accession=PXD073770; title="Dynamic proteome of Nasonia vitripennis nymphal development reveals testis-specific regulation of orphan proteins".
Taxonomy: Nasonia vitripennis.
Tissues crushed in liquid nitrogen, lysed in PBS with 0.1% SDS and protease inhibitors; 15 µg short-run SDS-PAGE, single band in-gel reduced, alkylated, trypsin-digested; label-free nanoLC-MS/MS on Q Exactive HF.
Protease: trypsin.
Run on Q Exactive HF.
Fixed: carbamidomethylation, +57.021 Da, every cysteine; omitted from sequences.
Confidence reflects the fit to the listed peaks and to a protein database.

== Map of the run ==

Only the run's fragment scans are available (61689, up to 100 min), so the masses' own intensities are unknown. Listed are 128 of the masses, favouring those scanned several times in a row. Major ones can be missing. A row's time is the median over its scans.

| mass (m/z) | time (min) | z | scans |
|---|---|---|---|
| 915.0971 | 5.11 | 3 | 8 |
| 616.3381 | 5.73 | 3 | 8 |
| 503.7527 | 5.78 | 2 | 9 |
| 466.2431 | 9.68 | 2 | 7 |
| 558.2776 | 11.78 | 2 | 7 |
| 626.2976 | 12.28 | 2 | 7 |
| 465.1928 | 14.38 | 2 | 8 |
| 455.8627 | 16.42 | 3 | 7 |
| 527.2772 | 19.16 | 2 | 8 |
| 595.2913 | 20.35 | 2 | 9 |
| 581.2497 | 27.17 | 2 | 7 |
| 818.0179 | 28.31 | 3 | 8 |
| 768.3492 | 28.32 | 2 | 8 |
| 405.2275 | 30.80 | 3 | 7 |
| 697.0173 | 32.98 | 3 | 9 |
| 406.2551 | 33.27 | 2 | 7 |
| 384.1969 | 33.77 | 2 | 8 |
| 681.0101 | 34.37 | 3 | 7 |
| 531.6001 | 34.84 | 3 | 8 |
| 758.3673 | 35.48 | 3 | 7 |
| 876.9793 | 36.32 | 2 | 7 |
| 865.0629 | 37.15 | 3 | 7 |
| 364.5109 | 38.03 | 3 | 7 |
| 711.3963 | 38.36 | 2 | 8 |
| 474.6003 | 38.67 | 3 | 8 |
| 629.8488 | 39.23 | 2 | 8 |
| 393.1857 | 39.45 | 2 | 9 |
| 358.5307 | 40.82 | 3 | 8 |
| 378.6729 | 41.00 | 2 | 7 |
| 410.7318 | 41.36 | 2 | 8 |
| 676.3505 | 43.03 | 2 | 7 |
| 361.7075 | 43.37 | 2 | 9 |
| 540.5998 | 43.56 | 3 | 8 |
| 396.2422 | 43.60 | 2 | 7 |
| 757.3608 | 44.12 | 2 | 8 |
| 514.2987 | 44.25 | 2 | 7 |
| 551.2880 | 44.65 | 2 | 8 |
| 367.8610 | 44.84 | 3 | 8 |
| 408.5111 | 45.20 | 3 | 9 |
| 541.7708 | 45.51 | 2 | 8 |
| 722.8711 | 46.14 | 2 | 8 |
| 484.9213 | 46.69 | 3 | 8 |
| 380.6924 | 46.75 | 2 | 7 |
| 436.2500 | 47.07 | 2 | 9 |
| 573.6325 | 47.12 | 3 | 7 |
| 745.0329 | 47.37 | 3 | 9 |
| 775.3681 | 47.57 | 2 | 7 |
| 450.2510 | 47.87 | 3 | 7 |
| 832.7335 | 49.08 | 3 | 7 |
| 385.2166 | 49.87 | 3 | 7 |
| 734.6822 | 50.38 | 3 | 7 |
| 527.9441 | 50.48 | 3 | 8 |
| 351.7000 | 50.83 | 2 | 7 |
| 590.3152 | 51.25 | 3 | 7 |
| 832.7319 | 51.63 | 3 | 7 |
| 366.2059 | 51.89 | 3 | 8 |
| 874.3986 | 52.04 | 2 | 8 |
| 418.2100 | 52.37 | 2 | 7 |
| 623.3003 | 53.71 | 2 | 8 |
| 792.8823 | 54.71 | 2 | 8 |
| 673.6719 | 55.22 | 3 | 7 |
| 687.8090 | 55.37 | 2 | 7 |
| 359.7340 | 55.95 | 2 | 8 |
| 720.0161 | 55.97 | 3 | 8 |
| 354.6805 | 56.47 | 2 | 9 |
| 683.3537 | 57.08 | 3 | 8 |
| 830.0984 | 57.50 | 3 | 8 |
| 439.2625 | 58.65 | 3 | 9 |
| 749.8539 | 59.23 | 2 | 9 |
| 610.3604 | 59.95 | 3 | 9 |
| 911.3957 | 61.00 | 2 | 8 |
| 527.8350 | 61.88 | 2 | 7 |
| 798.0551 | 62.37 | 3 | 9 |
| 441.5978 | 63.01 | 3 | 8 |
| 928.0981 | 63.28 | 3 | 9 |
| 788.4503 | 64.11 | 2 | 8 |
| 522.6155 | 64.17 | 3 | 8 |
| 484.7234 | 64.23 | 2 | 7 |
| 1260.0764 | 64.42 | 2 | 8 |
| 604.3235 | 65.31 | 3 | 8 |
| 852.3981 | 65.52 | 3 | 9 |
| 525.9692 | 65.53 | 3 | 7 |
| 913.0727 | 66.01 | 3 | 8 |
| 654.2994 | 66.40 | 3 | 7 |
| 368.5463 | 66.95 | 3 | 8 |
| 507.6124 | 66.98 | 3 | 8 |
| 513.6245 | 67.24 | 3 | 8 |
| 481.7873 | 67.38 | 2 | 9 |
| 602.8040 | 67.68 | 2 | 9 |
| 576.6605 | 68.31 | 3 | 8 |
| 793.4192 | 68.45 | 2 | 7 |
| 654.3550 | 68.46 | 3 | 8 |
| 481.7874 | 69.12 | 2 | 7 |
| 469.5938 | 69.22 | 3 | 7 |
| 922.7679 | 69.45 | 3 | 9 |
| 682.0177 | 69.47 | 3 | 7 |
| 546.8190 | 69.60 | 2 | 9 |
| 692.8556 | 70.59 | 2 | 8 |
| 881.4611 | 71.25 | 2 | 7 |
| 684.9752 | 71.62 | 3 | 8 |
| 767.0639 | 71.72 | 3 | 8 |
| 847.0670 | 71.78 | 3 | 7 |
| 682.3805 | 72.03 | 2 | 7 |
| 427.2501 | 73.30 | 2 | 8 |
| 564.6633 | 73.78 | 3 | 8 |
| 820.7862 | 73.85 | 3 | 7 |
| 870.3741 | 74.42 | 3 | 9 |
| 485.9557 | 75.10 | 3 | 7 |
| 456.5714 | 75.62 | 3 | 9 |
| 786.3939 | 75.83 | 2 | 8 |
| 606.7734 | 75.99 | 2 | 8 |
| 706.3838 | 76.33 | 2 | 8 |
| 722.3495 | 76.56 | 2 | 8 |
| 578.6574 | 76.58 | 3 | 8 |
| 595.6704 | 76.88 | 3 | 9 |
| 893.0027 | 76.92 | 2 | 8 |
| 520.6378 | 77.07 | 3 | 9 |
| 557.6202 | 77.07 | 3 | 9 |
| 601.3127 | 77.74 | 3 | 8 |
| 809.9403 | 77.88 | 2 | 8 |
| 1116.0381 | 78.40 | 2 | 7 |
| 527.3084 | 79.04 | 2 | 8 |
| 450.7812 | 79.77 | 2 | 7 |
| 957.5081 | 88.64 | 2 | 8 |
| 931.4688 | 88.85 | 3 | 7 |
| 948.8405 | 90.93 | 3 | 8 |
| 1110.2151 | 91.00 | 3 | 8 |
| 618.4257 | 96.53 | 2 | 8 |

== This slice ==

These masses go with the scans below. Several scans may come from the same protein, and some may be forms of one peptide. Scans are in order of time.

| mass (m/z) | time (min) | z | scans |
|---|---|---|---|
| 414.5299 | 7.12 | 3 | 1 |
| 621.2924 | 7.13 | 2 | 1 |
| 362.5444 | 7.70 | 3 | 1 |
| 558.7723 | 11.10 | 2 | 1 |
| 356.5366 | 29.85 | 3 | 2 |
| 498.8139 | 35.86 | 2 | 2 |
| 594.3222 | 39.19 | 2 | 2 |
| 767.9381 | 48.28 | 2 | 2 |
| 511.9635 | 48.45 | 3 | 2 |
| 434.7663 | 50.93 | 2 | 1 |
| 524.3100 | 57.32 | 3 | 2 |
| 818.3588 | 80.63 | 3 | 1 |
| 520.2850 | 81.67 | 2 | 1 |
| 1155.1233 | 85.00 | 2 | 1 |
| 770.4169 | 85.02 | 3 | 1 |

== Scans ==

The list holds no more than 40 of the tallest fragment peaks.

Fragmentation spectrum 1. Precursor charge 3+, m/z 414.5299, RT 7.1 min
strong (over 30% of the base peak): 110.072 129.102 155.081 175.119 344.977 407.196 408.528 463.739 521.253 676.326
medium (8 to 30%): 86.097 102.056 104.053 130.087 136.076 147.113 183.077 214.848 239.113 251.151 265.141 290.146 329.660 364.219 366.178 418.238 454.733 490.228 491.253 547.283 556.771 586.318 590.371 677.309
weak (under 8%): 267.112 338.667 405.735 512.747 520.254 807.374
Assignment: EADLHEEKDR
Certainty: 99%
Close rivals: n/a
Protein: Aminopeptidase (A0A7M7H8G4)
Fragment matches: 175.12 [y1 +R] | 290.15 [y2 +D] | 418.24 [y3 +K] | 547.28 [y4 +E] | 676.33 [y5 +E] | 338.67 [y5^2] | 407.20 [y6^2 +H] | 463.74 [y7^2 +L] | 521.25 [y8^2 +D] | 556.77 [y9^2 +A] | 265.14 [y4-H2O^2] | 329.66 [y5-H2O^2] | 454.73 [y7-H2O^2] | 183.08 [b2-H2O] | 102.06 [a1] | 408.53 [prec-H2O^3] | 251.15 [internal LH] | 366.18 [internal DLH] | 86.10 [imm. L/I] | 110.07 [imm. H]

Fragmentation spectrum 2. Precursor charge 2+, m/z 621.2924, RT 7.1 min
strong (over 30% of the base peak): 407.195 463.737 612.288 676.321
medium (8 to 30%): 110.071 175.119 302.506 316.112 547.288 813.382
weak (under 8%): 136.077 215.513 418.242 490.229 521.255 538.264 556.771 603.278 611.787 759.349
The same neutral mass as scan 1, at another charge and at about the same time. Recurring here: scan 1's y1, y3, y4, y5, y6^2, y7^2, y8^2 and y9^2.
Assignment: EADLHEEKDR
Certainty: 99%
Close rivals: n/a
Protein: Aminopeptidase (A0A7M7H8G4)
Fragment matches: 175.12 [y1 +R] | 418.24 [y3 +KD] | 547.29 [y4 +E] | 676.32 [y5 +E] | 813.38 [y6 +H] | 407.20 [y6^2] | 463.74 [y7^2 +L] | 521.26 [y8^2 +D] | 556.77 [y9^2 +A] | 316.11 [b3 +EAD] | 612.29 [prec-H2O^2] | 110.07 [imm. H]

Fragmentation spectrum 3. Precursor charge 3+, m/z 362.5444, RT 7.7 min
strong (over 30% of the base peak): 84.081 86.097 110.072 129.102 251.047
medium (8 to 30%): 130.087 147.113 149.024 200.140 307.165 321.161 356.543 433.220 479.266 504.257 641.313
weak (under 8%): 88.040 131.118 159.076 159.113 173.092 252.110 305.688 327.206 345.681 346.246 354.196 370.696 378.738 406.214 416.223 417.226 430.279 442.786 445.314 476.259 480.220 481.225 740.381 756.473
Assignment: RFEAHVAKK
Certainty: 99%
Close rivals: n/a
Protein: Aminopeptidase (A0A7M7H8G4)
Fragment matches: 147.11 [y1 +K] | 346.25 [y3 +AK] | 445.31 [y4 +V] | 327.21 [y6^2 +AH] | 433.22 [b3 +RFE] | 504.26 [b4 +A] | 641.31 [b5 +H] | 321.16 [b5^2] | 740.38 [b6 +V] | 370.70 [b6^2] | 406.21 [b7^2 +A] | 129.10 [y1-H2O] | 130.09 [y1-NH3] | 476.26 [a4] | 356.54 [prec-H2O^3] | 84.08 [imm. K-NH3] | 110.07 [imm. H]

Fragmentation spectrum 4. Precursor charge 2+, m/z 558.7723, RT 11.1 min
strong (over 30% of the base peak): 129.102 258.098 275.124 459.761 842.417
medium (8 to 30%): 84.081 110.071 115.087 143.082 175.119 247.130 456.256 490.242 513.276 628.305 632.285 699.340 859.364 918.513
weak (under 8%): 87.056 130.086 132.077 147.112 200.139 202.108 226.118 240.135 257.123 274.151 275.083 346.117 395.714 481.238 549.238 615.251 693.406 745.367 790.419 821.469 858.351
Assignment: HHPIPCAER
Certainty: 99%
Close rivals: n/a
Protein: Aminopeptidase (A0A7M7H8G4)
Fragment matches: 175.12 [y1 +R] | 632.29 [y5] | 745.37 [y6 +I] | 842.42 [y7 +P] | 490.24 [y8^2 +H] | 275.12 [b2 +HH] | 615.25 [y5-NH3] | 481.24 [y8-H2O^2] | 247.13 [a2] | 110.07 [imm. H]
Another precursor seems to contribute: AANCADGPPSR, 2+, precursor 558.25. Ions: 143.08 [b2] | 257.12 [b3] | 456.26 [y4] | 513.28 [y5] | 628.31 [y6] | 699.34 [y7]

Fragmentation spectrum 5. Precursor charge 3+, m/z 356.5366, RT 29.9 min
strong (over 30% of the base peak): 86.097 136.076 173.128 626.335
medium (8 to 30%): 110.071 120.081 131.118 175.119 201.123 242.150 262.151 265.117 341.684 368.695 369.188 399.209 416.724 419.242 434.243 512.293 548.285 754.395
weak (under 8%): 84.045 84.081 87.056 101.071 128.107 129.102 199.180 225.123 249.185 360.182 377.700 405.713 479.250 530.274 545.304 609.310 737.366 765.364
Assignment: SLLQNIHSR
Certainty: 99%
Close rivals: n/a
Protein: Aminopeptidase (A0A7M7H8G4)
Fragment matches: 175.12 [y1 +R] | 262.15 [y2 +S] | 399.21 [y3 +H] | 512.29 [y4 +I] | 626.34 [y5 +N] | 754.40 [y6 +Q] | 377.70 [y6^2] | 434.24 [y7^2 +L] | 201.12 [b2 +SL] | 609.31 [y5-NH3] | 737.37 [y6-NH3] | 368.70 [y6-H2O^2] | 369.19 [y6-NH3^2] | 173.13 [a2] | 242.15 [internal LQ] | 84.05 [imm. Q-NH3] | 86.10 [imm. L/I] | 87.06 [imm. N] | 101.07 [imm. Q] | 110.07 [imm. H]

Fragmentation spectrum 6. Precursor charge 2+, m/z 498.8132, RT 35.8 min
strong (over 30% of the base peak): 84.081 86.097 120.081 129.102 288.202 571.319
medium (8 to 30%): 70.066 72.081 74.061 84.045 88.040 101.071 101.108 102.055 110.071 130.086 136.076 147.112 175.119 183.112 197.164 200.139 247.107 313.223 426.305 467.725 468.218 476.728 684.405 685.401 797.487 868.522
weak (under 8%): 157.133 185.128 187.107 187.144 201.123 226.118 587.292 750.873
Assignment: KAILPADLR
Certainty: 99%
Close rivals: n/a
Protein: Aminopeptidase (A0A7M7H8G4)
Fragment matches: 175.12 [y1 +R] | 288.20 [y2 +L] | 571.32 [y5 +PAD] | 684.41 [y6 +L] | 797.49 [y7 +I] | 868.52 [y8 +A] | 200.14 [b2 +KA] | 313.22 [b3 +I] | 426.31 [b4 +L] | 183.11 [b2-NH3] | 101.11 [a1] | 70.07 [imm. P] | 84.08 [imm. K-NH3] | 86.10 [imm. L/I] | 88.04 [imm. D]

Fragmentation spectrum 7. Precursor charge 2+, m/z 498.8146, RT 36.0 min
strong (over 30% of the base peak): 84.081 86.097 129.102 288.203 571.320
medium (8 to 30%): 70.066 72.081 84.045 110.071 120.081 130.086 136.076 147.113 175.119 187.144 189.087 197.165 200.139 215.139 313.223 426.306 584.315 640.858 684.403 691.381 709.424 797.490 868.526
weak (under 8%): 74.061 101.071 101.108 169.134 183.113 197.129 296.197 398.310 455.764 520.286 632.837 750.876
The same precursor as scan 6 and at about the same time. The peaks in common include that scan's b3, b4, y1, y2, y5, y6, y7 and y8.
Assignment: KAILPADLR
Certainty: 99%
Close rivals: n/a
Protein: Aminopeptidase (A0A7M7H8G4)
Fragment matches: 175.12 [y1 +R] | 288.20 [y2 +L] | 571.32 [y5 +PAD] | 684.40 [y6 +L] | 797.49 [y7 +I] | 868.53 [y8 +A] | 200.14 [b2 +KA] | 313.22 [b3 +I] | 426.31 [b4 +L] | 709.42 [b7 +PAD] | 183.11 [b2-NH3] | 296.20 [b3-NH3] | 101.11 [a1] | 398.31 [a4] | 70.07 [imm. P] | 84.08 [imm. K-NH3] | 86.10 [imm. L/I]

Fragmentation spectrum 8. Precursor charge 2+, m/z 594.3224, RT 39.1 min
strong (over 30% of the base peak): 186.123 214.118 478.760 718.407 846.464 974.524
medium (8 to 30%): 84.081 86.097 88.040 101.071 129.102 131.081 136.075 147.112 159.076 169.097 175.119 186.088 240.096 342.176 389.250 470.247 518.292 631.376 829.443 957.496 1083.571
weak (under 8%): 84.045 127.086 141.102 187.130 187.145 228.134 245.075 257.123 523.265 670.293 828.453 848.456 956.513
Assignment: NVQQSIETIR
Certainty: 99%
Close rivals: n/a
Protein: Aminopeptidase (A0A7M7H8G4)
Fragment matches: 175.12 [y1 +R] | 389.25 [y3 +TI] | 518.29 [y4 +E] | 631.38 [y5 +I] | 718.41 [y6 +S] | 846.46 [y7 +Q] | 974.52 [y8 +Q] | 214.12 [b2 +NV] | 342.18 [b3 +Q] | 828.45 [y7-H2O] | 829.44 [y7-NH3] | 956.51 [y8-H2O] | 957.50 [y8-NH3] | 478.76 [y8-H2O^2] | 186.12 [a2] | 228.13 [internal VQ] | 257.12 [internal QQ] | 84.05 [imm. E-H2O] | 86.10 [imm. L/I] | 101.07 [imm. Q]

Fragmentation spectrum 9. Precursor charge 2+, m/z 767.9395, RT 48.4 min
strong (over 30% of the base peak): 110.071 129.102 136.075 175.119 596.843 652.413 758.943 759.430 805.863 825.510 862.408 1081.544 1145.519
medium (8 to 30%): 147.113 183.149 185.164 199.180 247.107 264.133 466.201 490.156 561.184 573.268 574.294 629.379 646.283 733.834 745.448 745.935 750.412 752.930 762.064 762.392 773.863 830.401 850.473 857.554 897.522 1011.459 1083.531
Assignment: LIDRYQSGVLLTR via the M+1 peak
Certainty: 55%
Close rivals: n/a
Protein: Aminopeptidase (A0A7M7H8G4), if the peptide is right
Fragment matches: 175.12 [y1 +R] | 745.45 [y7] | 596.84 [y10^2 +RYQ] | 199.18 [a2] | 758.94 [prec-NH3^2] | 136.08 [imm. Y]

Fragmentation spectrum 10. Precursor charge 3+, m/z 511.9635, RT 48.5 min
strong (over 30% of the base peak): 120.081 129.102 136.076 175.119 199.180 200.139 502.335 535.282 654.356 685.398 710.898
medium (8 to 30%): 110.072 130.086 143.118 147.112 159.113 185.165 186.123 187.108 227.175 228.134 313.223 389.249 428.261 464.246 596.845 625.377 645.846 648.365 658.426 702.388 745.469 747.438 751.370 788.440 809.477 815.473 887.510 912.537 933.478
Assignment: LIDRYQSGVLLTR
Certainty: 99%
Close rivals: n/a
Protein: Aminopeptidase (A0A7M7H8G4)
Fragment matches: 175.12 [y1 +R] | 389.25 [y3 +LT] | 502.34 [y4 +L] | 658.43 [y6 +GV] | 596.85 [y10^2] | 654.36 [y11^2 +D] | 710.90 [y12^2 +I] | 227.18 [b2 +LI] | 933.48 [b8] | 186.12 [y3-H2O^2] | 428.26 [y8-H2O^2] | 645.85 [y11-NH3^2] | 702.39 [y12-NH3^2] | 199.18 [a2] | 136.08 [imm. Y]
Another precursor seems to contribute: RINQIYVIATSTR, 3+, precursor 512.30. Ions: 464.25 [y4] | 535.28 [y5] | 625.38 [b5] | 648.37 [y6] | 747.44 [y7] | 788.44 [b6] | 887.51 [b7]

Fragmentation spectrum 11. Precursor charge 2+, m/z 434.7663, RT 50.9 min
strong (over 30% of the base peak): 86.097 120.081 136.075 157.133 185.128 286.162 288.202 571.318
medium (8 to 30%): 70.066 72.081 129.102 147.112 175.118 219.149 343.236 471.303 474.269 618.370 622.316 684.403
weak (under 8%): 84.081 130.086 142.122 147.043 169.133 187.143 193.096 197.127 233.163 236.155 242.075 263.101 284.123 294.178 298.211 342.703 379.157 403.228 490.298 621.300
Against scan 6, this peptide measures about 128.09 Da lighter. Recurring here: that scan's y1, y2, y5 and y6. Moved by the same mass: scan 6's b3 to 185.13 (b2 here), b4 to 298.21 (b3 here).
Assignment: AILPADLR
Certainty: 99%
Close rivals: n/a
Protein: Aminopeptidase (A0A7M7H8G4)
Fragment matches: 175.12 [y1 +R] | 288.20 [y2 +L] | 403.23 [y3 +D] | 474.27 [y4 +A] | 571.32 [y5 +P] | 286.16 [y5^2] | 684.40 [y6 +L] | 342.70 [y6^2] | 185.13 [b2 +AI] | 298.21 [b3 +L] | 157.13 [a2] | 284.12 [internal PAD] | 70.07 [imm. P] | 86.10 [imm. L/I]

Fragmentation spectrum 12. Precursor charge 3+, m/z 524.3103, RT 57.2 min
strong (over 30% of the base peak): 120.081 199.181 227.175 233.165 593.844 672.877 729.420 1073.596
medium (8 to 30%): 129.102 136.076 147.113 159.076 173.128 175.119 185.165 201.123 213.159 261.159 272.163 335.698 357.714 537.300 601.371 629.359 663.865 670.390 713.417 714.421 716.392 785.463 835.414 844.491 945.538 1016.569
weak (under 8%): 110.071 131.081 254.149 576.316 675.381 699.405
Assignment: ILSALGATKDEALLR
Certainty: 99%
Close rivals: n/a
Protein: Aminopeptidase (A0A7M7H8G4)
Fragment matches: 175.12 [y1 +R] | 601.37 [y5] | 716.39 [y6 +D] | 844.49 [y7 +K] | 945.54 [y8 +T] | 1016.57 [y9 +A] | 1073.60 [y10 +G] | 537.30 [y10^2] | 593.84 [y11^2 +L] | 629.36 [y12^2 +A] | 672.88 [y13^2 +S] | 729.42 [y14^2 +L] | 227.18 [b2 +IL] | 663.87 [y13-H2O^2] | 199.18 [a2] | 131.08 [internal SA-CO] | 159.08 [internal SA] | 173.13 [internal LS-CO] | 201.12 [internal LS] | 254.15 [internal LSA-H2O] | 272.16 [internal LSA]

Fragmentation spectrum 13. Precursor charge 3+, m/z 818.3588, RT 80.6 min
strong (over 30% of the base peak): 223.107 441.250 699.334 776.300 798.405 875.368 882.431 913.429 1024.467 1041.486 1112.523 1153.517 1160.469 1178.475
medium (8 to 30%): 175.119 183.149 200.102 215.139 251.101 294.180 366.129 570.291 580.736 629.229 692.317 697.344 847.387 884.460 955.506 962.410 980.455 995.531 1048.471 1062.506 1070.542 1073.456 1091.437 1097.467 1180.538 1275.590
Assignment: CTTEHFVSESYAQDVEEFFK
Certainty: 99%
Close rivals: n/a
Protein: Aminopeptidase (A0A7M7H8G4)
Fragment matches: 294.18 [y2 +FK] | 441.25 [y3 +F] | 570.29 [y4 +E] | 699.33 [y5 +E] | 798.41 [y6 +V] | 913.43 [y7 +D] | 1041.49 [y8 +Q] | 1112.52 [y9 +A] | 1275.59 [y10 +Y] | 629.23 [b5] | 776.30 [b6 +F] | 875.37 [b7 +V] | 962.41 [b8 +S] | 1091.44 [b9 +E] | 1178.48 [b10 +S] | 1024.47 [y8-NH3] | 1160.47 [b10-H2O] | 580.74 [b10-H2O^2] | 200.10 [internal AQ] | 223.11 [internal SY-CO] | 251.10 [internal SY]

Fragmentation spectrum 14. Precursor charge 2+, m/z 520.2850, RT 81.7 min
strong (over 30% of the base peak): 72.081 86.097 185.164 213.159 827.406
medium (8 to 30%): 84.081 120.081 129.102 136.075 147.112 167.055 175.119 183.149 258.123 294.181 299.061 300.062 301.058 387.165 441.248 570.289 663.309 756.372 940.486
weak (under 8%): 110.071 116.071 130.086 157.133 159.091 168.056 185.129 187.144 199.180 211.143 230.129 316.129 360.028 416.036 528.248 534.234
Assignment: VLAWEFFK
Certainty: 99%
Close rivals: n/a
Protein: Aminopeptidase (A0A7M7H8G4)
Fragment matches: 147.11 [y1 +K] | 294.18 [y2 +F] | 441.25 [y3 +F] | 570.29 [y4 +E] | 756.37 [y5 +W] | 827.41 [y6 +A] | 940.49 [y7 +L] | 213.16 [b2 +VL] | 129.10 [y1-H2O] | 130.09 [y1-NH3] | 185.16 [a2] | 157.13 [internal LA-CO] | 185.13 [internal LA] | 230.13 [internal AW-CO] | 258.12 [internal AW] | 316.13 [internal WE] | 387.17 [internal AWE] | 534.23 [internal AWEF] | 72.08 [imm. V] | 84.08 [imm. K-NH3] | 86.10 [imm. L/I] | 120.08 [imm. F] | 159.09 [imm. W]

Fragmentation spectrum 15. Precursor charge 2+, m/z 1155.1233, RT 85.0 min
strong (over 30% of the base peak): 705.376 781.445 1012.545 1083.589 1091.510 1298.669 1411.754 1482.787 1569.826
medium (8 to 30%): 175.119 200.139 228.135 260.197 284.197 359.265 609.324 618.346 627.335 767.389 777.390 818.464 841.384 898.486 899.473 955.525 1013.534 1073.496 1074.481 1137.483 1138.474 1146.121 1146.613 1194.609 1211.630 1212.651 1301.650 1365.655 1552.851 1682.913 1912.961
Assignment: LGLLDDLSALSQAGHISSGDVLK
Certainty: 99%
Close rivals: n/a
Protein: Aminopeptidase (A0A7M7H8G4)
Fragment matches: 260.20 [y2 +LK] | 359.27 [y3 +V] | 618.35 [y6 +SGD] | 705.38 [y7 +S] | 818.46 [y8 +I] | 955.53 [y9 +H] | 1012.55 [y10 +G] | 1083.59 [y11 +A] | 1211.63 [y12 +Q] | 1298.67 [y13 +S] | 1411.75 [y14 +L] | 1482.79 [y15 +A] | 1569.83 [y16 +S] | 1682.91 [y17 +L] | 899.47 [y18^2 +D] | 1912.96 [y19 +D] | 1013.53 [y20^2 +L] | 284.20 [b3 +LGL] | 627.34 [b6 +LDD] | 898.49 [b9 +LSA] | 1194.61 [y12-NH3] | 609.32 [b6-H2O] | 1146.12 [prec-H2O^2] | 1146.61 [prec-NH3^2]

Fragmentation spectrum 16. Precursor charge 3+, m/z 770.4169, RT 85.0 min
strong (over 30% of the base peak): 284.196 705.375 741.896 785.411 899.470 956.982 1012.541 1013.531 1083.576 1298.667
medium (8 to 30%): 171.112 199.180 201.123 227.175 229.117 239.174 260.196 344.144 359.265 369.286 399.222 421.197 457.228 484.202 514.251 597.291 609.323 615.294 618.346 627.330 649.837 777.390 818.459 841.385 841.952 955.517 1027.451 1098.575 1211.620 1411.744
Same neutral mass as scan 15, at another charge and at about the same time. The peaks in common include that scan's y8, y9, y10, y11, y13, y14, y18^2 and y20^2.
Assignment: LGLLDDLSALSQAGHISSGDVLK
Certainty: 99%
Close rivals: n/a
Protein: Aminopeptidase (A0A7M7H8G4)
Fragment matches: 260.20 [y2 +LK] | 359.27 [y3 +V] | 618.35 [y6 +SGD] | 705.38 [y7 +S] | 818.46 [y8 +I] | 955.52 [y9 +H] | 1012.54 [y10 +G] | 1083.58 [y11 +A] | 1298.67 [y13 +SQ] | 649.84 [y13^2] | 1411.74 [y14 +L] | 741.90 [y15^2 +A] | 785.41 [y16^2 +S] | 841.95 [y17^2 +L] | 899.47 [y18^2 +D] | 956.98 [y19^2 +D] | 1013.53 [y20^2 +L] | 1098.58 [y22^2 +GL] | 171.11 [b2 +LG] | 284.20 [b3 +L] | 627.33 [b6 +LDD] | 609.32 [b6-H2O] | 199.18 [internal LL-CO] | 201.12 [internal LS] | 227.18 [internal LL] | 229.12 [internal LD] | 344.14 [internal LDD] | 399.22 [internal GLLD] | 457.23 [internal LLDD]

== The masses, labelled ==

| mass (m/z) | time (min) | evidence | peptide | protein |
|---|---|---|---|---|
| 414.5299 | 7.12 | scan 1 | EADLHEEKDR | Aminopeptidase (A0A7M7H8G4) |
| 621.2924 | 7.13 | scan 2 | EADLHEEKDR | Aminopeptidase (A0A7M7H8G4) |
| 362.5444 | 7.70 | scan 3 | RFEAHVAKK | Aminopeptidase (A0A7M7H8G4) |
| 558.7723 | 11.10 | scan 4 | HHPIPCAER | Aminopeptidase (A0A7M7H8G4) |
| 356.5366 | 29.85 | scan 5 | SLLQNIHSR | Aminopeptidase (A0A7M7H8G4) |
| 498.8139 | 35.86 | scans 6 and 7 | KAILPADLR | Aminopeptidase (A0A7M7H8G4) |
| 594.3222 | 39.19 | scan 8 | NVQQSIETIR | Aminopeptidase (A0A7M7H8G4) |
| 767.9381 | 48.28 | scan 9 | LIDRYQSGVLLTR via the M+1 peak (uncertain) | Aminopeptidase (A0A7M7H8G4), if the peptide is right |
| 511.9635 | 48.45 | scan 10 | LIDRYQSGVLLTR | Aminopeptidase (A0A7M7H8G4) |
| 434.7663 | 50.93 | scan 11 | AILPADLR | Aminopeptidase (A0A7M7H8G4) |
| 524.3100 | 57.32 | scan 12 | ILSALGATKDEALLR | Aminopeptidase (A0A7M7H8G4) |
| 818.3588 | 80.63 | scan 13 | CTTEHFVSESYAQDVEEFFK | Aminopeptidase (A0A7M7H8G4) |
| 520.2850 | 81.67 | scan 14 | VLAWEFFK | Aminopeptidase (A0A7M7H8G4) |
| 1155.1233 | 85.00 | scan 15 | LGLLDDLSALSQAGHISSGDVLK | Aminopeptidase (A0A7M7H8G4) |
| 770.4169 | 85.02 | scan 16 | LGLLDDLSALSQAGHISSGDVLK | Aminopeptidase (A0A7M7H8G4) |

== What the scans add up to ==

- Scans 1, 2, 3, 4, 5, 6, 7, 8, 10, 11, 12, 13, 14, 15 and 16: 12 peptides of Aminopeptidase (A0A7M7H8G4). These scans cover residues 693-715, 758-766, 805-821, 846-870, 901-908, 914-926 and 930-968 of its 989 residues. Scan 9 may belong here too.